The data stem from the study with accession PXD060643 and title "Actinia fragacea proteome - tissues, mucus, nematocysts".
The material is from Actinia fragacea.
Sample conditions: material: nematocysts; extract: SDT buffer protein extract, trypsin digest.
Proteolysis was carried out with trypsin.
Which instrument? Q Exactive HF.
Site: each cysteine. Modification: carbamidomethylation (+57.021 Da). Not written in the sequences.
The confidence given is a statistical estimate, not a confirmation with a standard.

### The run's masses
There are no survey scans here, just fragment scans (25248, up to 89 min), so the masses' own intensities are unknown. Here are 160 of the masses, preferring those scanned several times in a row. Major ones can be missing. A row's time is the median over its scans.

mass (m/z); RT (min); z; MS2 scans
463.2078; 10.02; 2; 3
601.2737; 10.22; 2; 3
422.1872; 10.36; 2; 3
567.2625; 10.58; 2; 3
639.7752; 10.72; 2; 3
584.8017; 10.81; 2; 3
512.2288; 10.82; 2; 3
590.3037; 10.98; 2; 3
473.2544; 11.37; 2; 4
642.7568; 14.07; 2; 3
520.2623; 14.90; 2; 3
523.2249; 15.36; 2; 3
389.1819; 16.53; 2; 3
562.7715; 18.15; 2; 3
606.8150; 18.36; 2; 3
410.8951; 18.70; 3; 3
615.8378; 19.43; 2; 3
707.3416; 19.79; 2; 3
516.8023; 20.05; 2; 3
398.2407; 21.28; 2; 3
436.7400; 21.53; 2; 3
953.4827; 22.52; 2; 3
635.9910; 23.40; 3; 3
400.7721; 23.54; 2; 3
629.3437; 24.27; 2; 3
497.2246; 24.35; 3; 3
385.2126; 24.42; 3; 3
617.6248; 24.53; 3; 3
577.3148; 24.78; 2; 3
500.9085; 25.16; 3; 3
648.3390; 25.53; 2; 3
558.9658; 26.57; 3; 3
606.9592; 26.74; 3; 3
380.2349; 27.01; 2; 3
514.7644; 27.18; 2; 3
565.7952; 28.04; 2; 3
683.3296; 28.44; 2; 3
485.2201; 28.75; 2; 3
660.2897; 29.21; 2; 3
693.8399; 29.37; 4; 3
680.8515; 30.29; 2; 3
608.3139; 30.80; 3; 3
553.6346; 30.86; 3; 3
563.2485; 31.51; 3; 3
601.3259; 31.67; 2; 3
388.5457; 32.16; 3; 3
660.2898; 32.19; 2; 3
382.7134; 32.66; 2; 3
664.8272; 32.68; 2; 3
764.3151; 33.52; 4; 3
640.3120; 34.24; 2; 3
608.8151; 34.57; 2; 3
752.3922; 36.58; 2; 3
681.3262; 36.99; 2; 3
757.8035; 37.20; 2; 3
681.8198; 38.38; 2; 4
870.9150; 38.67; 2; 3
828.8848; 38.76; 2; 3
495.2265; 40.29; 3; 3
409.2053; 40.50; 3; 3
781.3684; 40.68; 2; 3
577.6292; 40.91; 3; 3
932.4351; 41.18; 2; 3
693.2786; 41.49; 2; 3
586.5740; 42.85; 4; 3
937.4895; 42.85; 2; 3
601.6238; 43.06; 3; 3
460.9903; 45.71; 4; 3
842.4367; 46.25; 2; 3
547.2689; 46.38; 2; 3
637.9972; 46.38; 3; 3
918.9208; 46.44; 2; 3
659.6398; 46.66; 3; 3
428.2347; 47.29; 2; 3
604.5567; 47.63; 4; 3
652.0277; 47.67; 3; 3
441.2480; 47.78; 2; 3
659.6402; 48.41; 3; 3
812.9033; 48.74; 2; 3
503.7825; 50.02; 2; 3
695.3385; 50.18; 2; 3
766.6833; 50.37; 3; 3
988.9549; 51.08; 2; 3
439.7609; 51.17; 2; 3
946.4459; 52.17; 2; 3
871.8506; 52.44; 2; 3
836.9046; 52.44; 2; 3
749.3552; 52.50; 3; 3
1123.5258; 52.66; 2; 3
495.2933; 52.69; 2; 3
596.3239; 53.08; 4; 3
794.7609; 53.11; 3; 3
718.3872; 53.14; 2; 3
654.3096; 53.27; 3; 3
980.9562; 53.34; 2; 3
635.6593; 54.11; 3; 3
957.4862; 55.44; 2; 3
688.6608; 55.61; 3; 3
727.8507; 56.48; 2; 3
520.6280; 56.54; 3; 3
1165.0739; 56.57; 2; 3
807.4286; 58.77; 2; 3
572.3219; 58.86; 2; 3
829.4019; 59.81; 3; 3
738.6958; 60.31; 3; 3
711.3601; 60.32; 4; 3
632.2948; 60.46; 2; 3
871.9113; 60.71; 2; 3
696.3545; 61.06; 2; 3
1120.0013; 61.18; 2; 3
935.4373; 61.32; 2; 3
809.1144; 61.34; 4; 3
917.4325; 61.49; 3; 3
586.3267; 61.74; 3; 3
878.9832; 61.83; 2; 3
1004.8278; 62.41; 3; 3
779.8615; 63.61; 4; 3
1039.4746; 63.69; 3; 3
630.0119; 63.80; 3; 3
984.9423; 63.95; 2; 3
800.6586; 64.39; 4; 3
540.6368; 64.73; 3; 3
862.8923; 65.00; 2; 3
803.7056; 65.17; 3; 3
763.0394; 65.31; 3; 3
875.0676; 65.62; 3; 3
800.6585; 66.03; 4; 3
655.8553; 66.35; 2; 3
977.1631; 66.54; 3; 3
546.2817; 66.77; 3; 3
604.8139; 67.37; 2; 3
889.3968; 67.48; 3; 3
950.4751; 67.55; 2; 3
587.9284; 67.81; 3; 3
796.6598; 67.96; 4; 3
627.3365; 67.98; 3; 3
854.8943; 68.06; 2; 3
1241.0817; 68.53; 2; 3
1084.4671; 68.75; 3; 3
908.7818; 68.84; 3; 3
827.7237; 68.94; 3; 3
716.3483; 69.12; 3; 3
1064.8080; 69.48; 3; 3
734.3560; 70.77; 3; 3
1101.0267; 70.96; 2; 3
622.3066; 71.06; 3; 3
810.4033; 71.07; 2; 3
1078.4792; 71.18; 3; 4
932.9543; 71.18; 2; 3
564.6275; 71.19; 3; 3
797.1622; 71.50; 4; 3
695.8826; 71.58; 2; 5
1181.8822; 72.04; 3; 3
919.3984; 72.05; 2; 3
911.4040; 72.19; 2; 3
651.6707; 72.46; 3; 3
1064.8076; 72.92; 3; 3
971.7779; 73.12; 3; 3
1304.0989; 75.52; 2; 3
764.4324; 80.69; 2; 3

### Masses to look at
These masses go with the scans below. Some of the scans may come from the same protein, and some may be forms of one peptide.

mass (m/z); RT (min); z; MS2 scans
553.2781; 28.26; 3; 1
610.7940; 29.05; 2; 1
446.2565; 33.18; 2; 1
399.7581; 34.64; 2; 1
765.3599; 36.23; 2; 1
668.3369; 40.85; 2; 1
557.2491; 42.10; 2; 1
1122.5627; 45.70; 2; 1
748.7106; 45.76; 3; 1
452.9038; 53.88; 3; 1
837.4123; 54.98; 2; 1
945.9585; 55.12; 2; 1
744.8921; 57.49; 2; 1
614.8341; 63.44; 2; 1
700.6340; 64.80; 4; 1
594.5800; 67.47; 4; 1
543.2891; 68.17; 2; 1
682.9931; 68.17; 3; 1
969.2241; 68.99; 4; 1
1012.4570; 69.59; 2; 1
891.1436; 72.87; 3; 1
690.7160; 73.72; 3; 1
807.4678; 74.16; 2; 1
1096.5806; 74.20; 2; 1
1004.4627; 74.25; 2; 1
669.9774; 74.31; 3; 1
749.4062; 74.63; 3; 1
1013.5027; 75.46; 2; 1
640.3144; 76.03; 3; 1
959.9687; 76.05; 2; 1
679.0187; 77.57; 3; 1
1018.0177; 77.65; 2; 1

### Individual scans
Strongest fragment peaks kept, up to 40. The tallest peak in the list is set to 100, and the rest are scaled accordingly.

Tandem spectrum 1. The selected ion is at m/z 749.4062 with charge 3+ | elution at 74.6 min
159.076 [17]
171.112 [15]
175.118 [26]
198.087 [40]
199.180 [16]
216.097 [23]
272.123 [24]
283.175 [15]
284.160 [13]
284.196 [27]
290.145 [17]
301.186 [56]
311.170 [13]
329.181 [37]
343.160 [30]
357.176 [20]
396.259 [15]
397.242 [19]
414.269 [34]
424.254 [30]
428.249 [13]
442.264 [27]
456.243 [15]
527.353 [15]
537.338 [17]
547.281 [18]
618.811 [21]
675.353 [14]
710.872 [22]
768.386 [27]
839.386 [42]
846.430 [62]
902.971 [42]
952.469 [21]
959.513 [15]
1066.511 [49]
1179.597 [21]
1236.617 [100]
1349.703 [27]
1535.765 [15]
Match: GTGLLLGVDALGLNIYEKEDR
Conf.: firm
Other candidates: -
Peak assignments:
* 159.076 = b2
* 171.112 = int. GL
* 175.118 = y1
* 198.087 = b3-H2O
* 216.097 = b3
* 272.123 = int. GVD
* 284.196 = int. GLL
* 290.145 = y2
* 301.186 = a4
* 311.170 = b4-H2O
* 329.181 = b4
* 343.160 = int. GVDA
* 357.176 = int. DALG
* 414.269 = a5
* 424.254 = b5-H2O
* 442.264 = b5
* 537.338 = b6-H2O
* 547.281 = y4
* 618.811 = y10++
* 675.353 = y11++
* 710.872 = y12++
* 768.386 = y13++
* 839.386 = y6
* 846.430 = y15++
* 902.971 = y16++
* 952.469 = y7
* 959.513 = y17++
* 1066.511 = y8
* 1179.597 = y9
* 1236.617 = y10
* 1349.703 = y11
* 1535.765 = y13

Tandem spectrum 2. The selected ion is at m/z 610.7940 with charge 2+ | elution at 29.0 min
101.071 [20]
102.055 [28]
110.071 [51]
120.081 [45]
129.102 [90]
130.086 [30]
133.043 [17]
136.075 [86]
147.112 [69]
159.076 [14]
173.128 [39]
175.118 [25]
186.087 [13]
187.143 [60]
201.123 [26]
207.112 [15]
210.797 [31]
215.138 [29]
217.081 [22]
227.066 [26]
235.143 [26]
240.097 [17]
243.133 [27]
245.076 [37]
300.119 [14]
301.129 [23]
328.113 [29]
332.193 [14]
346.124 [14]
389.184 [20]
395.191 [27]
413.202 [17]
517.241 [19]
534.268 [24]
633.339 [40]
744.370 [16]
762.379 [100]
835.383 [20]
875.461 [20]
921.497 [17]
Match: EDTIEVQQMK
Conf.: firm
Other candidates: -
Peak assignments:
* 101.071 = immonium Q
* 102.055 = a1
* 129.102 = y1-H2O
* 130.086 = y1-NH3
* 147.112 = y1
* 217.081 = a2
* 227.066 = b2-H2O
* 245.076 = b2
* 328.113 = b3-H2O
* 346.124 = b3
* 389.184 = y3-NH3
* 517.241 = y4-NH3
* 534.268 = y4
* 633.339 = y5
* 744.370 = y6-H2O
* 762.379 = y6
* 875.461 = y7

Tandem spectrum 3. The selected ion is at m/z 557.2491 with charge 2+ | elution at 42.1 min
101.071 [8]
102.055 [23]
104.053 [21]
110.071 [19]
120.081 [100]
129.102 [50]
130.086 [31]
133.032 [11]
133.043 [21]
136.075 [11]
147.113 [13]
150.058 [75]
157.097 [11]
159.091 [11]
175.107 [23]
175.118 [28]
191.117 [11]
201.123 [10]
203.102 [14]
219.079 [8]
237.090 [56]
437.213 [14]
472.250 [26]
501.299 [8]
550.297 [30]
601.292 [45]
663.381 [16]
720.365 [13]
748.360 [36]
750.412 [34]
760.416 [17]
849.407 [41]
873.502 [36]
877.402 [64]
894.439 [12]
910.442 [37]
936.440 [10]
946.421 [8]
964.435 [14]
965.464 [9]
Match: SRIDEFESM
Conf.: firm
Other candidates: -
Peak assignments:
* 102.055 = immonium E
* 104.053 = immonium M
* 120.081 = immonium F
* 150.058 = y1
* 219.079 = y2-H2O
* 237.090 = y2
* 472.250 = b4
* 601.292 = b5
* 720.365 = a6
* 748.360 = b6
* 849.407 = a7
* 877.402 = b7
* 936.440 = a8
* 946.421 = b8-H2O
* 964.435 = b8

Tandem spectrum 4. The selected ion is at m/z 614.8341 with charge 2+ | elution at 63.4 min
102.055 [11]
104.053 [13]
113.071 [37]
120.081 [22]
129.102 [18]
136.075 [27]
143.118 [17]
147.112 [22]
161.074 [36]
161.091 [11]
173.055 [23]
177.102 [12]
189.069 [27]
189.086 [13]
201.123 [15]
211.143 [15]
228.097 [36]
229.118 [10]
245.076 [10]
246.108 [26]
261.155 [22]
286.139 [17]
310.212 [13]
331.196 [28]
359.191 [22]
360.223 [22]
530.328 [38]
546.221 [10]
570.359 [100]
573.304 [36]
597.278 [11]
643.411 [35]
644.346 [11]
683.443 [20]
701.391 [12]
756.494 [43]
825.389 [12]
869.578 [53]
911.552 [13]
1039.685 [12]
Match: GMEDLIPIVNK
Conf.: firm
Other candidates: -
Peak assignments:
* 102.055 = immonium E
* 104.053 = immonium M
* 129.102 = y1-H2O
* 147.112 = y1
* 161.074 = a2
* 189.069 = b2
* 261.155 = y2
* 310.212 = int. PIV
* 360.223 = y3
* 546.221 = b5
* 570.359 = y5
* 683.443 = y6
* 911.552 = y8

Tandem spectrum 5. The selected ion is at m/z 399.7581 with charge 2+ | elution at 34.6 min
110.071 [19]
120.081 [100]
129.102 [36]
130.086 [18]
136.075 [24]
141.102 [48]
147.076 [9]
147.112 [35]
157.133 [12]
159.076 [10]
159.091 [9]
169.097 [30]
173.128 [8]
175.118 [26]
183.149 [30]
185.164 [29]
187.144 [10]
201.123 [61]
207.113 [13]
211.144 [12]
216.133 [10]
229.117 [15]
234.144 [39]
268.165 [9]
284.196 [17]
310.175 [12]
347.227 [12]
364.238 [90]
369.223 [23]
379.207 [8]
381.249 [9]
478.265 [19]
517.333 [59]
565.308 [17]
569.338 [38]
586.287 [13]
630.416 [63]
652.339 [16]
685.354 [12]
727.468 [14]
Match: APLGLISK
Conf.: firm
Other candidates: -
Peak assignments:
* 129.102 = y1-H2O
* 130.086 = y1-NH3
* 141.102 = a2
* 147.112 = y1
* 169.097 = b2
* 173.128 = int. IS-CO
* 183.149 = int. PL-CO
* 201.123 = int. IS
* 211.144 = int. PL
* 216.133 = y2-H2O
* 234.144 = y2
* 268.165 = int. PLG
* 284.196 = int. LGL
* 347.227 = y3
* 364.238 = y7++
* 381.249 = int. PLGL
* 517.333 = y5
* 630.416 = y6
* 727.468 = y7

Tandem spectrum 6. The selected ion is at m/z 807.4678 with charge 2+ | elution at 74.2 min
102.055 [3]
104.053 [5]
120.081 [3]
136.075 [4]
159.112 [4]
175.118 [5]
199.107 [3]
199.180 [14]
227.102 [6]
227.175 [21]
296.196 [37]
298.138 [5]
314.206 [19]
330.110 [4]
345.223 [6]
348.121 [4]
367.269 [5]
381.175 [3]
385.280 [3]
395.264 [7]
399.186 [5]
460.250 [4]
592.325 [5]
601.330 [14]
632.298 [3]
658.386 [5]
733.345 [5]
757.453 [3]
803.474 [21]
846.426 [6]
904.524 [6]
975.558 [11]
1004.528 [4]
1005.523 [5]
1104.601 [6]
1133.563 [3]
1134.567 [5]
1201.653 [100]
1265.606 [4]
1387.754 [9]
Match: ILSVPEATPFTAVLR
Conf.: firm
Other candidates: -
Peak assignments:
* 102.055 = immonium E
* 120.081 = immonium F
* 175.118 = y1
* 199.107 = int. TP
* 199.180 = a2
* 227.102 = int. PE
* 227.175 = b2
* 296.196 = b3-H2O
* 298.138 = int. PEA
* 314.206 = b3
* 395.264 = b4-H2O
* 399.186 = int. PEAT
* 592.325 = y11-H2O++
* 601.330 = y11++
* 803.474 = y7
* 904.524 = y8
* 975.558 = y9
* 1104.601 = y10
* 1201.653 = y11
* 1387.754 = y13

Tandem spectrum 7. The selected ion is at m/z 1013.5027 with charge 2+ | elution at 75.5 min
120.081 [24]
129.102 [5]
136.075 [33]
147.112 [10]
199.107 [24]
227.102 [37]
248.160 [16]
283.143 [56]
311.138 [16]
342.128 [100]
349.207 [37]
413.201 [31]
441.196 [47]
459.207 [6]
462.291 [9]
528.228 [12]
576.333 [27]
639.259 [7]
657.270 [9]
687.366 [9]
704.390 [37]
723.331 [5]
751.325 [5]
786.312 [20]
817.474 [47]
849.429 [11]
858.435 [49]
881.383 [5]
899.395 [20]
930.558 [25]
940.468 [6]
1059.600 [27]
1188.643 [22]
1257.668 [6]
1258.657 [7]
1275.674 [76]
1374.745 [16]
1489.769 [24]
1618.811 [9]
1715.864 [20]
Match: FYPEDVSEELIQNITTK
Conf.: firm
Other candidates: -
Peak assignments:
* 120.081 = immonium F
* 129.102 = y1-H2O
* 136.075 = immonium Y
* 147.112 = y1
* 199.107 = int. PE-CO
* 227.102 = int. PE
* 248.160 = y2
* 283.143 = a2
* 311.138 = b2
* 342.128 = int. PED
* 349.207 = y3
* 441.196 = int. PEDV
* 459.207 = int. SEEL
* 462.291 = y4
* 528.228 = int. PEDVS
* 576.333 = y5
* 657.270 = int. PEDVSE
* 687.366 = y6-NH3
* 704.390 = y6
* 723.331 = a6
* 751.325 = b6
* 817.474 = y7
* 849.429 = y15-H2O++
* 858.435 = y15++
* 930.558 = y8
* 1059.600 = y9
* 1188.643 = y10
* 1257.668 = y11-H2O
* 1258.657 = y11-NH3
* 1275.674 = y11
* 1374.745 = y12
* 1489.769 = y13
* 1618.811 = y14
* 1715.864 = y15

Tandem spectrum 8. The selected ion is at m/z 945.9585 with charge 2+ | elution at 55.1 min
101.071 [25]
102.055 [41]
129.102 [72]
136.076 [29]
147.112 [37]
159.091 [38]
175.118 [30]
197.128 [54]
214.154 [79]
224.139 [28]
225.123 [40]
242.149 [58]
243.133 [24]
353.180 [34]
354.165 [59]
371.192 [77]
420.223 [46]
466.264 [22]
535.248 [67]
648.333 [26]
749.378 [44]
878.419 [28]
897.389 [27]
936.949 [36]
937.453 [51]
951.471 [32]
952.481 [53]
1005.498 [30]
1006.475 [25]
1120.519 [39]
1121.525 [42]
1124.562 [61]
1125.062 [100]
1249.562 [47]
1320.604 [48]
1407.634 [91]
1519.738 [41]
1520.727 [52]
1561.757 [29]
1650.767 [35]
Match: QLELSAENQETIDSWK
Conf.: firm
Other candidates: -
Peak assignments:
* 101.071 = a1
* 102.055 = immonium E
* 129.102 = y1-H2O
* 147.112 = y1
* 159.091 = immonium W
* 214.154 = a2
* 224.139 = b2-H2O
* 225.123 = b2-NH3
* 242.149 = b2
* 243.133 = int. LE
* 353.180 = b3-H2O
* 354.165 = b3-NH3
* 371.192 = b3
* 420.223 = y3
* 466.264 = b4-H2O
* 535.248 = y4
* 648.333 = y5
* 749.378 = y6
* 878.419 = y7
* 936.949 = p-H2O++
* 937.453 = p-NH3++
* 1006.475 = y8
* 1120.519 = y9
* 1121.525 = y9 iso1
* 1249.562 = y10
* 1320.604 = y11
* 1407.634 = y12
* 1520.727 = y13

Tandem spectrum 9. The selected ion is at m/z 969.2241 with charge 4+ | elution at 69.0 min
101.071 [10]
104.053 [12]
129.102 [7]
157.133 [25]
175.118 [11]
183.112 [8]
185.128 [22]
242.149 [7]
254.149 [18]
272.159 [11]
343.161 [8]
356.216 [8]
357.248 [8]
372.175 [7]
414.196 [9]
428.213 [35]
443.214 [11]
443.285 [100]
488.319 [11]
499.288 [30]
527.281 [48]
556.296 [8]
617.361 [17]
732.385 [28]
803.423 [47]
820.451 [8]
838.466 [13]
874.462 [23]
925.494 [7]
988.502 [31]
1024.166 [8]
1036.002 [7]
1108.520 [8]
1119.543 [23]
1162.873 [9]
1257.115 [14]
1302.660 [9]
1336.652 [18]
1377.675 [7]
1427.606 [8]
Match: ALEELQLQVTQKEEEEEAKTADLQMNAADESLLR via the M+1 peak
Conf.: fair
Other candidates: ALEELQLQVTQKEEEEEAKTADLQ(+0.98)MNAADESLLR [speculative]
A deamidated peptide is hard to tell from a heavier isotope of the unmodified one.
Peak assignments under the best match:
* 101.071 = immonium Q
* 104.053 = immonium M
* 157.133 = a2
* 175.118 = y1
* 185.128 = b2
* 242.149 = int. LQ
* 372.175 = int. LEE
* 428.213 = int. ADLQ
* 443.214 = b4
* 488.319 = y4
* 556.296 = b5
* 617.361 = y5
* 732.385 = y6
* 803.423 = y7
* 874.462 = y8
* 925.494 = b8
* 988.502 = y9
* 1024.166 = b27+++
* 1108.520 = y20-H2O++
* 1119.543 = y10
* 1257.115 = b22++
* 1377.675 = b24++

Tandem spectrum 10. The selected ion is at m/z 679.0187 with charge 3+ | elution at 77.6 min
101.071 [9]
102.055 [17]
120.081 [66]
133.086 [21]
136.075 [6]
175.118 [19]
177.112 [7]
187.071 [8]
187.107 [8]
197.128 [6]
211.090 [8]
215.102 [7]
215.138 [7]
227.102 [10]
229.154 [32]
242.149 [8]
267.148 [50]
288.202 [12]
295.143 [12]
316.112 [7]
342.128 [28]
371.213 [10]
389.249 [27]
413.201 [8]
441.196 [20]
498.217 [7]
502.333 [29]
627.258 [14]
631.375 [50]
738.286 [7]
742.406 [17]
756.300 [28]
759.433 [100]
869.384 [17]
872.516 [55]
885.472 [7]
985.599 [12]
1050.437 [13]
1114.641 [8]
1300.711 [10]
Match: FFPEDVGEEIIQEITLR
Conf.: firm
Other candidates: -
Peak assignments:
* 101.071 = immonium Q
* 102.055 = immonium E
* 120.081 = immonium F
* 175.118 = y1
* 187.071 = int. GE
* 187.107 = int. DV-CO
* 197.128 = int. IT-H2O
* 215.102 = int. DV
* 215.138 = int. IT
* 227.102 = int. PE
* 242.149 = int. IQ
* 267.148 = a2
* 288.202 = y2
* 295.143 = b2
* 316.112 = int. GEE
* 342.128 = int. PED
* 371.213 = y6-H2O++
* 389.249 = y3
* 441.196 = int. PEDV
* 498.217 = int. PEDVG
* 502.333 = y4
* 627.258 = int. PEDVGE
* 631.375 = y5
* 742.406 = y6-NH3
* 759.433 = y6
* 872.516 = y7
* 985.599 = y8
* 1050.437 = b9
* 1114.641 = y9
* 1300.711 = y11

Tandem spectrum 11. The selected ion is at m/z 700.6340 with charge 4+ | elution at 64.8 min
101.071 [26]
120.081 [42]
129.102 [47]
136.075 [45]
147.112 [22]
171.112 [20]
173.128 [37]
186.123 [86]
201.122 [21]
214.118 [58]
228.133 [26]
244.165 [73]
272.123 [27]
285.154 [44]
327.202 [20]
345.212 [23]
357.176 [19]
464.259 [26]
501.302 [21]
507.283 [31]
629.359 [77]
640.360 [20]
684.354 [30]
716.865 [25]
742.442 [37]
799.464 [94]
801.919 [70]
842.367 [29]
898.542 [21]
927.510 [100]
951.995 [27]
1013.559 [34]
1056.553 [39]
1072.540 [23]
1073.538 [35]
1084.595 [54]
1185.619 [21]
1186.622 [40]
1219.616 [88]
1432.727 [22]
Match: KGTTLQLGVDALGLNVYEPEDKLTPK
Conf.: firm
Other candidates: -
Peak assignments:
* 101.071 = immonium Q
* 129.102 = y1-H2O
* 136.075 = immonium Y
* 147.112 = y1
* 171.112 = int. LG
* 186.123 = b2
* 214.118 = int. NV
* 228.133 = int. LN
* 244.165 = y2
* 272.123 = int. GVD
* 285.154 = int. GLN
* 327.202 = y3-H2O
* 345.212 = y3
* 357.176 = int. DALG
* 464.259 = y8++
* 501.302 = b5
* 507.283 = b10++
* 629.359 = b6
* 684.354 = int. PEDKLT
* 716.865 = y12++
* 742.442 = b7
* 799.464 = b8
* 801.919 = y14++
* 927.510 = y8
* 1013.559 = b10
* 1056.553 = y9
* 1084.595 = b11
* 1219.616 = y10
* 1432.727 = y12

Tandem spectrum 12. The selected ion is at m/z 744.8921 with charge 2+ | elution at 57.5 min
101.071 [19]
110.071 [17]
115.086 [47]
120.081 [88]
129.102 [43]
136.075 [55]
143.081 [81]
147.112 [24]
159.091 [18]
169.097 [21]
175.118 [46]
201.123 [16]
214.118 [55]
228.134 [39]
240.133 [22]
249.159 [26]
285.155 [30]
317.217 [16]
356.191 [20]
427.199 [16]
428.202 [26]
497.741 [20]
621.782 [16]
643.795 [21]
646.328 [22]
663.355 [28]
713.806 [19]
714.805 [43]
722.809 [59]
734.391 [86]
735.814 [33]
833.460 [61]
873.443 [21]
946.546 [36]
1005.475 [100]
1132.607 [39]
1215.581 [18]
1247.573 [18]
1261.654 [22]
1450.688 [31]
Match: LNEGELVAFNNIR
Conf.: firm
Other candidates: -
Peak assignments:
* 120.081 = immonium F
* 175.118 = y1
* 228.134 = b2
* 646.328 = y5-NH3
* 663.355 = y5
* 734.391 = y6
* 833.460 = y7
* 946.546 = y8
* 1132.607 = y10
* 1261.654 = y11

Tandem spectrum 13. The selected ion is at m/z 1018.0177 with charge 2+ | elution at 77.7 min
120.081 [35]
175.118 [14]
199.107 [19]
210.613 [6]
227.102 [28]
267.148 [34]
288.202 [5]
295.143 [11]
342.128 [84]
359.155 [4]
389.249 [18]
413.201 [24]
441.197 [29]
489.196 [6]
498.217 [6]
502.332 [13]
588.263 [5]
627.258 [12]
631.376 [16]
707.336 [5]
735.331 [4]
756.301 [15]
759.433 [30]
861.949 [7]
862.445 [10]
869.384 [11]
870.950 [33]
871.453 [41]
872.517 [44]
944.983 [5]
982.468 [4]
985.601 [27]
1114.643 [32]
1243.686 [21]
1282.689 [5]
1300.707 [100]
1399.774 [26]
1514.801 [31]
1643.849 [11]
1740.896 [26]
Same neutral mass as scan 10, at another charge and at about the same time. Shared peaks include that scan's y3, y4, y5, y6, y7, y8, y9 and y11.
Match: FFPEDVGEEIIQEITLR
Conf.: good
Other candidates: -
Peak assignments:
* 120.081 = immonium F
* 175.118 = y1
* 199.107 = int. PE-CO
* 227.102 = int. PE
* 267.148 = a2
* 288.202 = y2
* 295.143 = b2
* 342.128 = int. PED
* 389.249 = y3
* 441.197 = int. PEDV
* 489.196 = int. FPED
* 498.217 = int. PEDVG
* 502.332 = y4
* 627.258 = int. PEDVGE
* 631.376 = y5
* 707.336 = a6
* 735.331 = b6
* 759.433 = y6
* 861.949 = y15-H2O++
* 862.445 = y15-NH3++
* 870.950 = y15++
* 871.453 = y15++ iso1
* 872.517 = y7
* 985.601 = y8
* 1114.643 = y9
* 1243.686 = y10
* 1282.689 = y11-H2O
* 1300.707 = y11
* 1399.774 = y12
* 1514.801 = y13
* 1643.849 = y14
* 1740.896 = y15

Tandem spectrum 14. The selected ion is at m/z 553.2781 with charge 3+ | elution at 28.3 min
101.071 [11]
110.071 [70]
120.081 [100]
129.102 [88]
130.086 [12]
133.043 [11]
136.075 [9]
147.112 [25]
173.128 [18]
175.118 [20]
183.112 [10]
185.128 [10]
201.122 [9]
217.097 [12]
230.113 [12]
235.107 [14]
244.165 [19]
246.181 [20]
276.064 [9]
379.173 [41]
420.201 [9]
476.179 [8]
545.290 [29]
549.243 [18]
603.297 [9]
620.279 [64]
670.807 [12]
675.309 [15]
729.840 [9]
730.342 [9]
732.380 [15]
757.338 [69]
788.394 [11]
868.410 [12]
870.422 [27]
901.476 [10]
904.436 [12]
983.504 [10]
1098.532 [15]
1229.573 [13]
Match: KATQMDIIHAENMR
Conf.: firm
Other candidates: -
Peak assignments:
* 101.071 = immonium Q
* 110.071 = immonium H
* 175.118 = y1
* 183.112 = b2-NH3
* 230.113 = int. TQ
* 379.173 = y6++
* 420.201 = y3
* 476.179 = int. TQMD
* 549.243 = y4
* 620.279 = y5
* 670.807 = y11-NH3++
* 675.309 = b6
* 729.840 = y12++
* 730.342 = y12++ iso1
* 757.338 = y6
* 788.394 = b7
* 870.422 = y7
* 901.476 = b8
* 983.504 = y8
* 1098.532 = y9
* 1229.573 = y10

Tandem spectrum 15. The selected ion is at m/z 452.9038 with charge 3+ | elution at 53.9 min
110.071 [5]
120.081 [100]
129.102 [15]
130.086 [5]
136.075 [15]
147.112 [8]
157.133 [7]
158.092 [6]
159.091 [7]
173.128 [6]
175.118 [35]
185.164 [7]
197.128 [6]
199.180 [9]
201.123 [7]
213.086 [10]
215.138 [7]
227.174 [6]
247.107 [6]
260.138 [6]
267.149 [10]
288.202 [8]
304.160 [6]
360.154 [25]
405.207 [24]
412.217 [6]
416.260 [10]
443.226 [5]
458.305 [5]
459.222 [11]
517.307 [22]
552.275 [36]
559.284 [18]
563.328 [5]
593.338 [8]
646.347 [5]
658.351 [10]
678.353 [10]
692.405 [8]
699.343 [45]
Match: KAPDFVFFTER
Conf.: firm
Other candidates: -
Peak assignments:
* 120.081 = immonium F
* 158.092 = y1-NH3
* 175.118 = y1
* 213.086 = int. PD
* 304.160 = y2
* 360.154 = int. PDF
* 405.207 = y3
* 412.217 = b4
* 459.222 = int. PDFV
* 552.275 = y4
* 559.284 = b5
* 658.351 = b6
* 699.343 = y5

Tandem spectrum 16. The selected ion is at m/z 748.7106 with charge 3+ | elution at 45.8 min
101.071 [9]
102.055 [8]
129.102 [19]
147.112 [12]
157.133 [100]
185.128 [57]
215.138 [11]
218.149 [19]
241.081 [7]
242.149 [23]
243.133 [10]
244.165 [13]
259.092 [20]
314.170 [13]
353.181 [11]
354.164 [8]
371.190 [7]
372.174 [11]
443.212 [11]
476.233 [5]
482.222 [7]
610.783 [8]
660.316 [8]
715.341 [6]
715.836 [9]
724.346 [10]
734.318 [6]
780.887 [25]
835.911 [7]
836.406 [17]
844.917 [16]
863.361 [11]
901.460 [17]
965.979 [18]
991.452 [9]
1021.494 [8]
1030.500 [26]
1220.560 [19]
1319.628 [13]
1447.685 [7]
Match: ALEELQLQVTQKEEEEEAK
Conf.: firm
Other candidates: -
Peak assignments:
* 101.071 = immonium Q
* 102.055 = immonium E
* 129.102 = y1-H2O
* 147.112 = y1
* 157.133 = a2
* 185.128 = b2
* 215.138 = int. LE-CO
* 218.149 = y2
* 241.081 = int. EE-H2O
* 242.149 = int. LQ
* 243.133 = int. LE
* 259.092 = int. EE
* 314.170 = b3
* 353.181 = int. ELQ-H2O
* 354.164 = int. LEE-H2O
* 371.190 = int. ELQ
* 372.174 = int. LEE
* 443.212 = b4
* 476.233 = y4
* 610.783 = y10++
* 660.316 = y11++
* 715.341 = y12-H2O++
* 715.836 = y12-NH3++
* 724.346 = y12++
* 734.318 = y6
* 780.887 = y13++
* 835.911 = y14-H2O++
* 836.406 = y14-NH3++
* 844.917 = y14++
* 863.361 = y7
* 901.460 = y15++
* 965.979 = y16++
* 991.452 = y8
* 1021.494 = y17-H2O++
* 1030.500 = y17++
* 1220.560 = y10
* 1319.628 = y11
* 1447.685 = y12

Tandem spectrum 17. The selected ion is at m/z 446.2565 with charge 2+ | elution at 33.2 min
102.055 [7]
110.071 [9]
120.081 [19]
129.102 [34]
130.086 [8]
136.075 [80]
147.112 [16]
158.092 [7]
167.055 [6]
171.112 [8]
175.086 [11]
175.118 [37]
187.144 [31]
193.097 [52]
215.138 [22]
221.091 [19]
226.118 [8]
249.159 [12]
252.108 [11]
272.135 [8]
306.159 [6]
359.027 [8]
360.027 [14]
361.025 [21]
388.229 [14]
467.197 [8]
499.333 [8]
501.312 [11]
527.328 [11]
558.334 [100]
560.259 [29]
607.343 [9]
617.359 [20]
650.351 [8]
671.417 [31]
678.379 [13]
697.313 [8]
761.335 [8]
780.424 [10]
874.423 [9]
Match: GYIGIVNR
Conf.: firm
Other candidates: -
Peak assignments:
* 136.075 = immonium Y
* 158.092 = y1-NH3
* 171.112 = int. IG
* 175.118 = y1
* 193.097 = a2
* 221.091 = b2
* 272.135 = y2-NH3
* 388.229 = y3
* 501.312 = y4
* 558.334 = y5
* 671.417 = y6

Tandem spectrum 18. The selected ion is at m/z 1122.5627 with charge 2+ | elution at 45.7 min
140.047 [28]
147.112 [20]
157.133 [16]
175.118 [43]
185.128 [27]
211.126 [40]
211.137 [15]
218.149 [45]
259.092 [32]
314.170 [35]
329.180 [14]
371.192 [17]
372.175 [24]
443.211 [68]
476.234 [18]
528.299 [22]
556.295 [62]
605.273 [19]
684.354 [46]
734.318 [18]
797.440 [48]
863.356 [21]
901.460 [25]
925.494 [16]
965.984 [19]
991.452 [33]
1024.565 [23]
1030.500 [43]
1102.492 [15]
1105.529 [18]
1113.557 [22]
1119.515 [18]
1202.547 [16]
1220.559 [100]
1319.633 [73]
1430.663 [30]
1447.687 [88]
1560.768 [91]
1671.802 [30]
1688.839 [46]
The same neutral mass as scan 16, at another charge and at about the same time. Recurring here: that scan's y7, y8, y10, y11, y12, y15++, y16++ and y17++.
Match: ALEELQLQVTQKEEEEEAK
Conf.: firm
Other candidates: -
Peak assignments:
* 147.112 = y1
* 157.133 = a2
* 185.128 = b2
* 218.149 = y2
* 259.092 = int. EE
* 314.170 = b3
* 329.180 = y3-H2O
* 371.192 = int. ELQ
* 372.175 = int. LEE
* 443.211 = b4
* 476.234 = y4
* 528.299 = a5
* 556.295 = b5
* 605.273 = y5
* 684.354 = b6
* 734.318 = y6
* 797.440 = b7
* 863.356 = y7
* 901.460 = y15++
* 925.494 = b8
* 965.984 = y16++
* 991.452 = y8
* 1024.565 = b9
* 1030.500 = y17++
* 1102.492 = y9-NH3
* 1113.557 = p-H2O++
* 1119.515 = y9
* 1202.547 = y10-H2O
* 1220.559 = y10
* 1319.633 = y11
* 1430.663 = y12-NH3
* 1447.687 = y12
* 1560.768 = y13
* 1671.802 = y14-NH3
* 1688.839 = y14

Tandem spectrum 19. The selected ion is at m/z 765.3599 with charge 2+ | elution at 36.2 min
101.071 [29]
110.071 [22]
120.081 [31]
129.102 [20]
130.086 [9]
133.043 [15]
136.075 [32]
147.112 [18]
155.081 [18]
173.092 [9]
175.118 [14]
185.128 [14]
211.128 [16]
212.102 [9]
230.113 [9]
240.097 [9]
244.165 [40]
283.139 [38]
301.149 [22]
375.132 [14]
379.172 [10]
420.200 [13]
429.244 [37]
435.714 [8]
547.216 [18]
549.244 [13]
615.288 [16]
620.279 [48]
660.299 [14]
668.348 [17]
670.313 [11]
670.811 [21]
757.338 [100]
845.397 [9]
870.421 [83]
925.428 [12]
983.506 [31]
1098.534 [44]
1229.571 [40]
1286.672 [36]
Against scan 14, this peptide measures about 128.11 Da lighter. Recurring here: scan 14's y4, y5, y6, y6++, y7, y8, y9 and y10. Moved by the same mass: scan 14's b6 to 547.216 (b5 here), b7 to 660.299 (b6 here).
Match: ATQMDIIHAENMR
Conf.: good
Other candidates: -
Peak assignments:
* 101.071 = immonium Q
* 110.071 = immonium H
* 155.081 = b2-H2O
* 173.092 = b2
* 175.118 = y1
* 212.102 = int. TQ-H2O
* 230.113 = int. TQ
* 283.139 = b3-H2O
* 301.149 = b3
* 375.132 = int. QMD
* 379.172 = y6++
* 420.200 = y3
* 435.714 = y7++
* 547.216 = b5
* 549.244 = y4
* 615.288 = y10++
* 620.279 = y5
* 660.299 = b6
* 670.313 = y11-H2O++
* 670.811 = y11-NH3++
* 757.338 = y6
* 870.421 = y7
* 983.506 = y8
* 1098.534 = y9
* 1229.571 = y10

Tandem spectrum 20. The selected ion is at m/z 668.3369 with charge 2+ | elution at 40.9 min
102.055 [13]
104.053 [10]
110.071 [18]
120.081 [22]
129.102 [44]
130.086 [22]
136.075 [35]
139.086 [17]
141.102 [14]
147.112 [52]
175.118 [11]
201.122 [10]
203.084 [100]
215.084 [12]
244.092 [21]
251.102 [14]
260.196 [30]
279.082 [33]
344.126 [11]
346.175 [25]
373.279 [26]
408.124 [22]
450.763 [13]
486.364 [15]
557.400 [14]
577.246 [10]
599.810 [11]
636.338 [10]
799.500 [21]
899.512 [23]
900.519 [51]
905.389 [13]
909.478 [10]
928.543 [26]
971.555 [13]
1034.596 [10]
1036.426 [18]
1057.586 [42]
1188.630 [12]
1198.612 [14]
Match: M(+15.99)MEENQALLLK
Conf.: good
Other candidates: MM(+15.99)EENQALLLK [speculative]
These differ only in where the modification sits.
Peak assignments under the best match:
* 102.055 = immonium E
* 104.053 = immonium M
* 129.102 = y1-H2O
* 130.086 = y1-NH3
* 147.112 = y1
* 215.084 = b2-CH4SO
* 260.196 = y2
* 279.082 = b2
* 344.126 = b3-CH4SO
* 373.279 = y3
* 408.124 = b3
* 486.364 = y4
* 557.400 = y5
* 636.338 = p-CH4SO++
* 799.500 = y7
* 928.543 = y8
* 1057.586 = y9
* 1188.630 = y10

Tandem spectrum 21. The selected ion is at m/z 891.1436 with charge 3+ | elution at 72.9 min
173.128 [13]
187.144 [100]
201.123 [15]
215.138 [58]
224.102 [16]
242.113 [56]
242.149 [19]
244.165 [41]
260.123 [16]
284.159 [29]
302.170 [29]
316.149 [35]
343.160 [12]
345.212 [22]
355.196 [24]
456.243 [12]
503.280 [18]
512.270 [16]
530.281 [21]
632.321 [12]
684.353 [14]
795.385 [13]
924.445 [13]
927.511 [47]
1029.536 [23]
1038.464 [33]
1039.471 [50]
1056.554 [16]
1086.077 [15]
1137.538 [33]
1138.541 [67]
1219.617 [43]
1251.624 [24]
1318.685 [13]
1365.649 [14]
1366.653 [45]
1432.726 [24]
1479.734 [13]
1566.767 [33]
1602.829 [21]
Relative to scan 11, the neutral mass is about 128.10 Da lighter. The peaks in common include scan 11's y2, y3, y8, y9, y10 and y12.
Match: GTTLQLGVDALGLNVYEPEDKLTPK
Conf.: good
Other candidates: -
Peak assignments:
* 242.113 = b3-H2O
* 242.149 = int. ALG
* 244.165 = y2
* 260.123 = b3
* 343.160 = int. GVDA
* 345.212 = y3
* 355.196 = b4-H2O
* 684.353 = int. PEDKLT
* 927.511 = y8
* 1029.536 = y19++
* 1056.554 = y9
* 1086.077 = y20++
* 1219.617 = y10
* 1318.685 = y11
* 1432.726 = y12
* 1602.829 = y14
Probably co-isolated: TLSLDIVDQYENLEK (2+, m/z 890.46): b2 215.138, b3 302.170, y4 503.280, b5 530.281, y5 632.321, y6 795.385, y8 1038.464, y9 1137.538, y11 1365.649

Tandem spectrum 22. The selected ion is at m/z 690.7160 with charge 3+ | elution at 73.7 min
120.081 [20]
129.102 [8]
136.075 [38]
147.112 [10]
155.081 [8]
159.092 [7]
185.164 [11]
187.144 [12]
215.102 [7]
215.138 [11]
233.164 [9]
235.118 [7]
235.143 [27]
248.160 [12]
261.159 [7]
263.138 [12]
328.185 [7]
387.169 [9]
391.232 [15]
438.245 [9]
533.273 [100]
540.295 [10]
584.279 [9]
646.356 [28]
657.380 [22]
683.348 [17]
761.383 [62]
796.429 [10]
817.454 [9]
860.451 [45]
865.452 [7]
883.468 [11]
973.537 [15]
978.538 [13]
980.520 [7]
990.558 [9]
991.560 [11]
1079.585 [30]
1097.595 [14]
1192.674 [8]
Match: VYSPHVLSLTLVDLPGMTK
Conf.: firm
Other candidates: -
Peak assignments:
* 129.102 = y1-H2O
* 136.075 = immonium Y
* 147.112 = y1
* 155.081 = int. PG
* 187.144 = int. LT-CO
* 215.102 = int. VD
* 215.138 = int. LT
* 235.118 = int. PH
* 235.143 = a2
* 248.160 = y2
* 263.138 = b2
* 328.185 = int. LVD
* 387.169 = int. PGMT
* 533.273 = y5
* 540.295 = b10-H2O++
* 584.279 = b5
* 646.356 = y6
* 683.348 = b6
* 761.383 = y7
* 796.429 = b7
* 860.451 = y8
* 865.452 = b8-H2O
* 883.468 = b8
* 973.537 = y9
* 978.538 = b9-H2O
* 1079.585 = b10-H2O
* 1097.595 = b10
* 1192.674 = b11-H2O

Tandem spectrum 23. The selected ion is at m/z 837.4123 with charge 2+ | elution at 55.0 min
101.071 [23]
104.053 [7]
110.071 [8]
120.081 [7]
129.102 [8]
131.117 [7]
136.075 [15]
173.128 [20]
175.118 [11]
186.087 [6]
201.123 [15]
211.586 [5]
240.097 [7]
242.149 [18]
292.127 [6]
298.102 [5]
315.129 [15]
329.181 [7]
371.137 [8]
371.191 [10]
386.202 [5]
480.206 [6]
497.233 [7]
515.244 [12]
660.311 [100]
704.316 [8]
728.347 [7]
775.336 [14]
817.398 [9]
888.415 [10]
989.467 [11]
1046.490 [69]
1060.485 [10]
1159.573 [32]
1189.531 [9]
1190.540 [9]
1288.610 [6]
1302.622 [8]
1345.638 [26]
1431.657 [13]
Match: SLQGEIGTLDPQMER
Conf.: firm
Other candidates: -
Peak assignments:
* 101.071 = immonium Q
* 104.053 = immonium M
* 173.128 = a2
* 175.118 = y1
* 186.087 = int. QG
* 201.123 = b2
* 242.149 = int. LQ
* 315.129 = int. QGE
* 329.181 = b3
* 386.202 = b4
* 497.233 = b5-H2O
* 515.244 = b5
* 660.311 = y5
* 728.347 = y13-H2O++
* 775.336 = y6
* 888.415 = y7
* 989.467 = y8
* 1046.490 = y9
* 1159.573 = y10
* 1288.610 = y11
* 1345.638 = y12

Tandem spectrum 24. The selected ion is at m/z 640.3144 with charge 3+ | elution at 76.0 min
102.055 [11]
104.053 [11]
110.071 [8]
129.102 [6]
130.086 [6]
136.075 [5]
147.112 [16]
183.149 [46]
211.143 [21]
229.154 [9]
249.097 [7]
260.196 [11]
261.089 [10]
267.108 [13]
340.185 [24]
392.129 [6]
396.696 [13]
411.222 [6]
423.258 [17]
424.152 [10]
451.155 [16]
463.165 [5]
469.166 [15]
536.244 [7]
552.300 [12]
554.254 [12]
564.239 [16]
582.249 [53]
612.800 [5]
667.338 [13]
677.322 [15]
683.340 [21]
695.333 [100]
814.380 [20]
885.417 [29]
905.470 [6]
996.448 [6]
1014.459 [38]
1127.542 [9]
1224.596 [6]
Match: EHSDLLPIEAMMEYLK
Conf.: firm
Other candidates: -
Peak assignments:
* 102.055 = a1
* 104.053 = immonium M
* 110.071 = immonium H
* 129.102 = y1-H2O
* 130.086 = y1-NH3
* 136.075 = immonium Y
* 147.112 = y1
* 183.149 = int. LP-CO
* 211.143 = int. LP
* 249.097 = b2-H2O
* 260.196 = y2
* 261.089 = int. ME
* 267.108 = b2
* 340.185 = int. PIE
* 392.129 = int. MME
* 396.696 = b7++
* 411.222 = int. PIEA
* 423.258 = y3
* 424.152 = int. MEY
* 451.155 = b4-H2O
* 463.165 = int. EAMM
* 469.166 = b4
* 552.300 = y4
* 554.254 = a5
* 564.239 = b5-H2O
* 582.249 = b5
* 612.800 = y10++
* 667.338 = a6
* 677.322 = b6-H2O
* 683.340 = y5
* 695.333 = b6
* 814.380 = y6
* 885.417 = y7
* 905.470 = b8
* 996.448 = y8-H2O
* 1014.459 = y8
* 1127.542 = y9
* 1224.596 = y10

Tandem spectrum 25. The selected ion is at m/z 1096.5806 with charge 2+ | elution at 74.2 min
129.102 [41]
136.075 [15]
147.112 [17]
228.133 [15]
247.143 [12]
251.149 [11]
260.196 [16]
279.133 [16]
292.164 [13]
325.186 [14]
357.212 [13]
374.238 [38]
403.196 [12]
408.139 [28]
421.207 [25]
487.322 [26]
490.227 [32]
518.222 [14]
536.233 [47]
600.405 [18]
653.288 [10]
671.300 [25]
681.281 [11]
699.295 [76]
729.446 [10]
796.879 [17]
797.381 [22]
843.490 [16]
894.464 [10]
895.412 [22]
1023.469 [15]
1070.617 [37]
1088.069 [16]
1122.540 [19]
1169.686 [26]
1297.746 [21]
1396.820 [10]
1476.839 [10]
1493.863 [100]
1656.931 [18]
Match: KYEDYPVQVNLNELLNIK
Conf.: firm
Other candidates: -
Peak assignments:
* 129.102 = y1-H2O
* 136.075 = immonium Y
* 147.112 = y1
* 228.133 = int. VQ
* 260.196 = y2
* 292.164 = b2
* 325.186 = int. PVQ
* 357.212 = y3-NH3
* 374.238 = y3
* 403.196 = b3-H2O
* 408.139 = int. YED
* 421.207 = b3
* 487.322 = y4
* 518.222 = b4-H2O
* 536.233 = b4
* 600.405 = y5
* 671.300 = a5
* 681.281 = b5-H2O
* 699.295 = b5
* 729.446 = y6
* 796.879 = b13++
* 797.381 = b13++ iso1
* 843.490 = y7
* 895.412 = b7
* 1023.469 = b8
* 1070.617 = y9
* 1088.069 = p-NH3++
* 1122.540 = b9
* 1169.686 = y10
* 1297.746 = y11
* 1396.820 = y12
* 1476.839 = y13-NH3
* 1493.863 = y13
* 1656.931 = y14

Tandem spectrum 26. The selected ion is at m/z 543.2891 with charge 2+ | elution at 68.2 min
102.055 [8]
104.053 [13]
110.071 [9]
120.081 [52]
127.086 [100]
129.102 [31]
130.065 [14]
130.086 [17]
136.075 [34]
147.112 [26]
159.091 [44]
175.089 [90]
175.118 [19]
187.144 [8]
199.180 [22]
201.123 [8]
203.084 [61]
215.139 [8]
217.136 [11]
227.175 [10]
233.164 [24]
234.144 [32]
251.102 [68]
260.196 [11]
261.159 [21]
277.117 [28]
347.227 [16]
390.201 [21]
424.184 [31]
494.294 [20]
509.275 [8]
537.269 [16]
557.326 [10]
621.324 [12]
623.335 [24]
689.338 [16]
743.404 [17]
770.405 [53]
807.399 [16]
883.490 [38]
Match: AMLFEFISK
Conf.: firm
Other candidates: -
Peak assignments:
* 102.055 = immonium E
* 104.053 = immonium M
* 120.081 = immonium F
* 129.102 = y1-H2O
* 130.086 = y1-NH3
* 147.112 = y1
* 175.089 = a2
* 201.123 = int. IS
* 203.084 = b2
* 233.164 = int. LF-CO
* 234.144 = y2
* 261.159 = int. LF
* 277.117 = int. FE
* 347.227 = y3
* 390.201 = int. LFE
* 424.184 = int. FEF
* 494.294 = y4
* 537.269 = int. LFEF
* 623.335 = y5
* 770.405 = y6
* 883.490 = y7

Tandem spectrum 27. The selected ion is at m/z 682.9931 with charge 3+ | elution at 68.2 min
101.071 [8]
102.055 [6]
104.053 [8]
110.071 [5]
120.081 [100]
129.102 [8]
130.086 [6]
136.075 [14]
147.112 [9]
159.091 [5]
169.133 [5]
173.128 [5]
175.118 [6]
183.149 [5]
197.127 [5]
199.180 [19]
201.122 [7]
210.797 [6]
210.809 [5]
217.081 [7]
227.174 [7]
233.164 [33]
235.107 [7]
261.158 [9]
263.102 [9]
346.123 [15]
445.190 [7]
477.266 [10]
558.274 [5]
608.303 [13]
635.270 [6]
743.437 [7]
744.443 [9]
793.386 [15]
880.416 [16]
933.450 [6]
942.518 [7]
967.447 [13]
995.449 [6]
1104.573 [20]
Match: LLSEEVFDFSSGQMTQTK
Conf.: good
Other candidates: -
Peak assignments:
* 101.071 = immonium Q
* 102.055 = immonium E
* 104.053 = immonium M
* 120.081 = immonium F
* 129.102 = y1-H2O
* 130.086 = y1-NH3
* 147.112 = y1
* 173.128 = int. LS-CO
* 199.180 = a2
* 201.122 = int. LS
* 217.081 = int. SE
* 227.174 = b2
* 235.107 = int. FS
* 263.102 = int. FD
* 346.123 = int. SEE
* 445.190 = int. SEEV
* 477.266 = y4
* 608.303 = y5
* 793.386 = y7
* 880.416 = y8
* 933.450 = b8
* 967.447 = y9

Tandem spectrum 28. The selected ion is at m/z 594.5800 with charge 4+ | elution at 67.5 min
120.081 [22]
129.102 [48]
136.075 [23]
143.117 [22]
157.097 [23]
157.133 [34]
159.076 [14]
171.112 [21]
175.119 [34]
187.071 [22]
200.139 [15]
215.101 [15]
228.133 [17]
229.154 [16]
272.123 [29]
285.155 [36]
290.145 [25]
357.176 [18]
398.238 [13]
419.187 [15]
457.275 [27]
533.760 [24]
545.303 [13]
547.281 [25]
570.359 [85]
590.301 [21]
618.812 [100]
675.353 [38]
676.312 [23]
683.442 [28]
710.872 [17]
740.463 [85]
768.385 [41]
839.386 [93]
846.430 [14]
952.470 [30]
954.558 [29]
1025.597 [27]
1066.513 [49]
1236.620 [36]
Match: KGTGLLLGVDALGLNIYEKEDR via the M+1 peak
Conf.: firm
Other candidates: -
Peak assignments:
* 129.102 = int. GV-CO
* 136.075 = immonium Y
* 143.117 = int. GL-CO
* 157.097 = int. GV
* 159.076 = int. GT
* 171.112 = int. GL
* 175.119 = y1
* 187.071 = int. DA
* 200.139 = int. LN-CO
* 215.101 = int. VD
* 228.133 = int. LN
* 272.123 = int. GVD
* 285.155 = int. GLN
* 290.145 = y2
* 357.176 = int. DALG
* 398.238 = int. LGLN
* 419.187 = y3
* 457.275 = b5
* 533.760 = y8++
* 547.281 = y4
* 570.359 = b6
* 590.301 = y9++
* 618.812 = y10++
* 675.353 = y11++
* 683.442 = b7
* 710.872 = y12++
* 740.463 = b8
* 768.385 = y13++
* 839.386 = y6
* 846.430 = y15++
* 952.470 = y7
* 954.558 = b10
* 1025.597 = b11
* 1066.513 = y8
* 1236.620 = y10

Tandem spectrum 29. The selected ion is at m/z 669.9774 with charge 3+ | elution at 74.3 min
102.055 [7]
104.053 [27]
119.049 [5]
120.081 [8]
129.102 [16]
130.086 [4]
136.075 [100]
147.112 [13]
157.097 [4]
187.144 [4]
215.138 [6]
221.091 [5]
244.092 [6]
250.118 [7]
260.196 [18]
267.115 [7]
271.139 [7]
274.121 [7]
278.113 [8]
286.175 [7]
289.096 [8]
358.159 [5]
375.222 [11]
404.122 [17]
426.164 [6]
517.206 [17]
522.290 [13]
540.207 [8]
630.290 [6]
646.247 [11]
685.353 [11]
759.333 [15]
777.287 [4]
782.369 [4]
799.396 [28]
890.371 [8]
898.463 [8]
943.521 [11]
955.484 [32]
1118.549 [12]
Match: ICQDLEMYGVNYFDIK
Conf.: firm
Other candidates: -
Peak assignments:
* 102.055 = immonium E
* 104.053 = immonium M
* 120.081 = immonium F
* 129.102 = y1-H2O
* 130.086 = y1-NH3
* 136.075 = immonium Y
* 147.112 = y1
* 157.097 = int. GV
* 221.091 = int. YG
* 244.092 = int. QD
* 250.118 = int. NY-CO
* 260.196 = y2
* 271.139 = int. GVN
* 274.121 = b2
* 278.113 = int. NY
* 289.096 = int. CQ
* 358.159 = int. DLE
* 375.222 = y3
* 404.122 = int. CQD
* 426.164 = int. YFD
* 517.206 = b4
* 522.290 = y4
* 540.207 = int. NYFD
* 630.290 = b5
* 685.353 = y5
* 759.333 = b6
* 782.369 = y6-NH3
* 799.396 = y6
* 890.371 = b7
* 898.463 = y7
* 955.484 = y8
* 1118.549 = y9

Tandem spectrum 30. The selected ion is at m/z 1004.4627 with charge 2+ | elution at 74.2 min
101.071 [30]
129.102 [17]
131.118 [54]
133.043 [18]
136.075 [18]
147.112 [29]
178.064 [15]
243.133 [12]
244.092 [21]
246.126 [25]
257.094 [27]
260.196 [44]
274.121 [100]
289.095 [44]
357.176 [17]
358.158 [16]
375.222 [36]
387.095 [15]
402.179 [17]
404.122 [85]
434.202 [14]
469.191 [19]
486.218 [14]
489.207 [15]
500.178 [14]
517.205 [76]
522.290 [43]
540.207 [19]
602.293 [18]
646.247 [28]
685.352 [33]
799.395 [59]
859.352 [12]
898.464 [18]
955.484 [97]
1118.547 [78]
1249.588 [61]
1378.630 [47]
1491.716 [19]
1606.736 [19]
Same neutral mass as scan 29, at another charge and at about the same time. Recurring here: scan 29's y2, y3, y4, y5, y6, y7, y8 and y9.
Match: ICQDLEMYGVNYFDIK
Conf.: firm
Other candidates: -
Peak assignments:
* 101.071 = immonium Q
* 129.102 = y1-H2O
* 133.043 = immonium C(cam)
* 136.075 = immonium Y
* 147.112 = y1
* 243.133 = int. LE
* 244.092 = int. QD
* 246.126 = a2
* 260.196 = y2
* 274.121 = b2
* 289.095 = int. CQ
* 357.176 = int. QDL
* 358.158 = int. DLE
* 375.222 = y3
* 402.179 = b3
* 404.122 = int. CQD
* 434.202 = int. YGVN
* 486.218 = int. QDLE
* 489.207 = a4
* 500.178 = b4-NH3
* 517.205 = b4
* 522.290 = y4
* 540.207 = int. NYFD
* 685.352 = y5
* 799.395 = y6
* 898.464 = y7
* 955.484 = y8
* 1118.547 = y9
* 1249.588 = y10
* 1378.630 = y11
* 1491.716 = y12
* 1606.736 = y13

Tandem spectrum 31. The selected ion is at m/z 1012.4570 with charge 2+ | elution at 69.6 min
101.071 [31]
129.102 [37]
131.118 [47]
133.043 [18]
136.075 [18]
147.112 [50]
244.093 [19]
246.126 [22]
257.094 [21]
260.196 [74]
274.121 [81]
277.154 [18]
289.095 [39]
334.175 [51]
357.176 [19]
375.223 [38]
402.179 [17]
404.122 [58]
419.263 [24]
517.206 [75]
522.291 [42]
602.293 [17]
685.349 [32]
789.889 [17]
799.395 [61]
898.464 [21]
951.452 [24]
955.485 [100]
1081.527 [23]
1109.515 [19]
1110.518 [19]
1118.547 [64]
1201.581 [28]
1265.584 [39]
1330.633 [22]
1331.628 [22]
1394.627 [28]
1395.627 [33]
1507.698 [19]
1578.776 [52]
Compared with scan 30, the neutral mass is about 15.99 Da heavier. Recurring here: scan 30's y2, y3, y4, y5, y6, y7, y8 and y9. Moved by the same mass: scan 30's y10 to 1265.584, y11 to 1394.627, y12 to 1507.698.
Match: ICQDLEM(+15.99)YGVNYFDIK
Conf.: firm
Other candidates: -
Peak assignments:
* 101.071 = immonium Q
* 129.102 = y1-H2O
* 133.043 = immonium C(cam)
* 136.075 = immonium Y
* 147.112 = y1
* 244.093 = int. QD
* 246.126 = a2
* 260.196 = y2
* 274.121 = b2
* 289.095 = int. CQ
* 357.176 = int. QDL
* 375.223 = y3
* 402.179 = b3
* 404.122 = int. CQD
* 517.206 = b4
* 522.291 = y4
* 685.349 = y5
* 799.395 = y6
* 898.464 = y7
* 955.485 = y8
* 1118.547 = y9
* 1201.581 = y10-CH4SO
* 1265.584 = y10
* 1330.633 = y11-CH4SO
* 1331.628 = y11-CH4SO iso1
* 1394.627 = y11
* 1395.627 = y11 iso1
* 1507.698 = y12

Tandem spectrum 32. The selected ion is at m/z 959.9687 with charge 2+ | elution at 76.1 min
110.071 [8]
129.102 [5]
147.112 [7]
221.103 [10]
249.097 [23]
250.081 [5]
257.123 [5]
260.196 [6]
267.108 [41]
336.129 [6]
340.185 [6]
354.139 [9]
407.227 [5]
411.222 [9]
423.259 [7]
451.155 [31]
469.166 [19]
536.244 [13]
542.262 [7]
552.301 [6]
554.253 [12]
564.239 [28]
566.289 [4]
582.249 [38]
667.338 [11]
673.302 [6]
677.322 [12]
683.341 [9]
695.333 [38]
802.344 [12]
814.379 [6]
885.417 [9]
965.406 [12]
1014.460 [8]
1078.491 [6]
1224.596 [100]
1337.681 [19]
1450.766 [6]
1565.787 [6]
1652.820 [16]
Same neutral mass as scan 24, in a different charge state and at about the same time. Recurring here: scan 24's y2, y3, y4, y5, y6, y7, y8 and y10.
Match: EHSDLLPIEAMMEYLK
Conf.: firm
Other candidates: -
Peak assignments:
* 110.071 = immonium H
* 129.102 = y1-H2O
* 147.112 = y1
* 249.097 = b2-H2O
* 260.196 = y2
* 267.108 = b2
* 336.129 = b3-H2O
* 340.185 = int. PIE
* 354.139 = b3
* 411.222 = int. PIEA
* 423.259 = y3
* 451.155 = b4-H2O
* 469.166 = b4
* 542.262 = int. PIEAM
* 552.301 = y4
* 554.253 = a5
* 564.239 = b5-H2O
* 582.249 = b5
* 667.338 = a6
* 673.302 = int. PIEAMM
* 677.322 = b6-H2O
* 683.341 = y5
* 695.333 = b6
* 814.379 = y6
* 885.417 = y7
* 1014.460 = y8
* 1224.596 = y10
* 1337.681 = y11
* 1450.766 = y12
* 1565.787 = y13
* 1652.820 = y14

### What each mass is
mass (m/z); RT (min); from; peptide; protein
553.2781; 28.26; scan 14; KATQMDIIHAENMR; Radixin-like (A0A6P8IQI0)
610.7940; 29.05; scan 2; EDTIEVQQMK; a variant or close relative of Radixin-like (A0A6P8IQI0)
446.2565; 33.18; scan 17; GYIGIVNR; dynamin GTPase (A0A6P8I518)
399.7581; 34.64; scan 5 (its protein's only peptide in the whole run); APLGLISK; von Willebrand factor A domain-containing protein 5A-like (A0A6P8IY95) (rests on one peptide)
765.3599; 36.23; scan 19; ATQMDIIHAENMR; Radixin-like (A0A6P8IQI0)
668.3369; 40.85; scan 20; M(+15.99)MEENQALLLK (site uncertain); a variant or close relative of Radixin-like (A0A6P8IQI0)
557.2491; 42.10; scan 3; SRIDEFESM; Radixin-like (A0A6P8IQI0)
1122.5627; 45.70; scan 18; ALEELQLQVTQKEEEEEAK; Radixin-like (A0A6P8IQI0)
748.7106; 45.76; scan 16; ALEELQLQVTQKEEEEEAK; Radixin-like (A0A6P8IQI0)
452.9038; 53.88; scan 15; KAPDFVFFTER; a variant or close relative of Radixin-like (A0A6P8IQI0)
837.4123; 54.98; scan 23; SLQGEIGTLDPQMER; dynamin GTPase (A0A6P8I518)
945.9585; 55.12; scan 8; QLELSAENQETIDSWK; dynamin GTPase (A0A6P8I518)
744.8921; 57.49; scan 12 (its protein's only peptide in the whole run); LNEGELVAFNNIR; Uncharacterized protein LOC116305659 (A0A6P8IVY5) (rests on one peptide)
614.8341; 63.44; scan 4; GMEDLIPIVNK; dynamin GTPase (A0A6P8I518)
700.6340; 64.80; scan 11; KGTTLQLGVDALGLNVYEPEDKLTPK; a variant or close relative of Radixin-like (A0A6P8IQI0)
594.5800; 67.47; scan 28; KGTGLLLGVDALGLNIYEKEDR via the M+1 peak; Radixin-like (A0A6P8IQI0)
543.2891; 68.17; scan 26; AMLFEFISK; dynamin GTPase (A0A6P8I518)
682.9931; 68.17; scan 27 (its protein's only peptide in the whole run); LLSEEVFDFSSGQMTQTK; Exportin-1 (A0A6P8I9B7) (rests on one peptide)
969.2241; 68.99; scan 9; ALEELQLQVTQKEEEEEAKTADLQMNAADESLLR via the M+1 peak (uncertain); Radixin-like (A0A6P8IQI0)
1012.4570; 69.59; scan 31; ICQDLEM(+15.99)YGVNYFDIK; Radixin-like (A0A6P8IQI0)
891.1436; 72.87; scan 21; GTTLQLGVDALGLNVYEPEDKLTPK; a variant or close relative of Radixin-like (A0A6P8IQI0)
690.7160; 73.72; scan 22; VYSPHVLSLTLVDLPGMTK; dynamin GTPase (A0A6P8I518)
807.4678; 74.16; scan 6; ILSVPEATPFTAVLR; Ubiquitin-fold modifier 1 (A0A6P8HU23)
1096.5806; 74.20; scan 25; KYEDYPVQVNLNELLNIK; ZP domain-containing protein-like (A0A6P8H8V9)
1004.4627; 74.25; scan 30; ICQDLEMYGVNYFDIK; Radixin-like (A0A6P8IQI0)
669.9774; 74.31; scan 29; ICQDLEMYGVNYFDIK; Radixin-like (A0A6P8IQI0)
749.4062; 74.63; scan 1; GTGLLLGVDALGLNIYEKEDR; Radixin-like (A0A6P8IQI0)
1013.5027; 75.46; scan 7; FYPEDVSEELIQNITTK; a variant or close relative of Radixin-like (A0A6P8IQI0)
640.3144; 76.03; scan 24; EHSDLLPIEAMMEYLK; a variant or close relative of Radixin-like (A0A6P8IQI0)
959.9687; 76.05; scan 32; EHSDLLPIEAMMEYLK; a variant or close relative of Radixin-like (A0A6P8IQI0)
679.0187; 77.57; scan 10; FFPEDVGEEIIQEITLR; Radixin-like (A0A6P8IQI0)
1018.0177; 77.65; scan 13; FFPEDVGEEIIQEITLR; Radixin-like (A0A6P8IQI0)

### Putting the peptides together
- Scans 1, 2, 3, 7, 9, 10, 11, 13, 14, 15, 16, 18, 19, 20, 21, 24, 28, 29, 30, 31 and 32: 16 peptides of Radixin-like (LOC116303168, A0A6P8IQI0, Actinia tenebrosa) or of its close relatives.
- Scans 4, 8, 17, 22, 23 and 26: 6 peptides of dynamin GTPase (LOC116296181, A0A6P8I518, Actinia tenebrosa). These scans cover residues 5-15, 124-142, 158-166, 230-237, 602-617 and 636-650 of its 824 residues.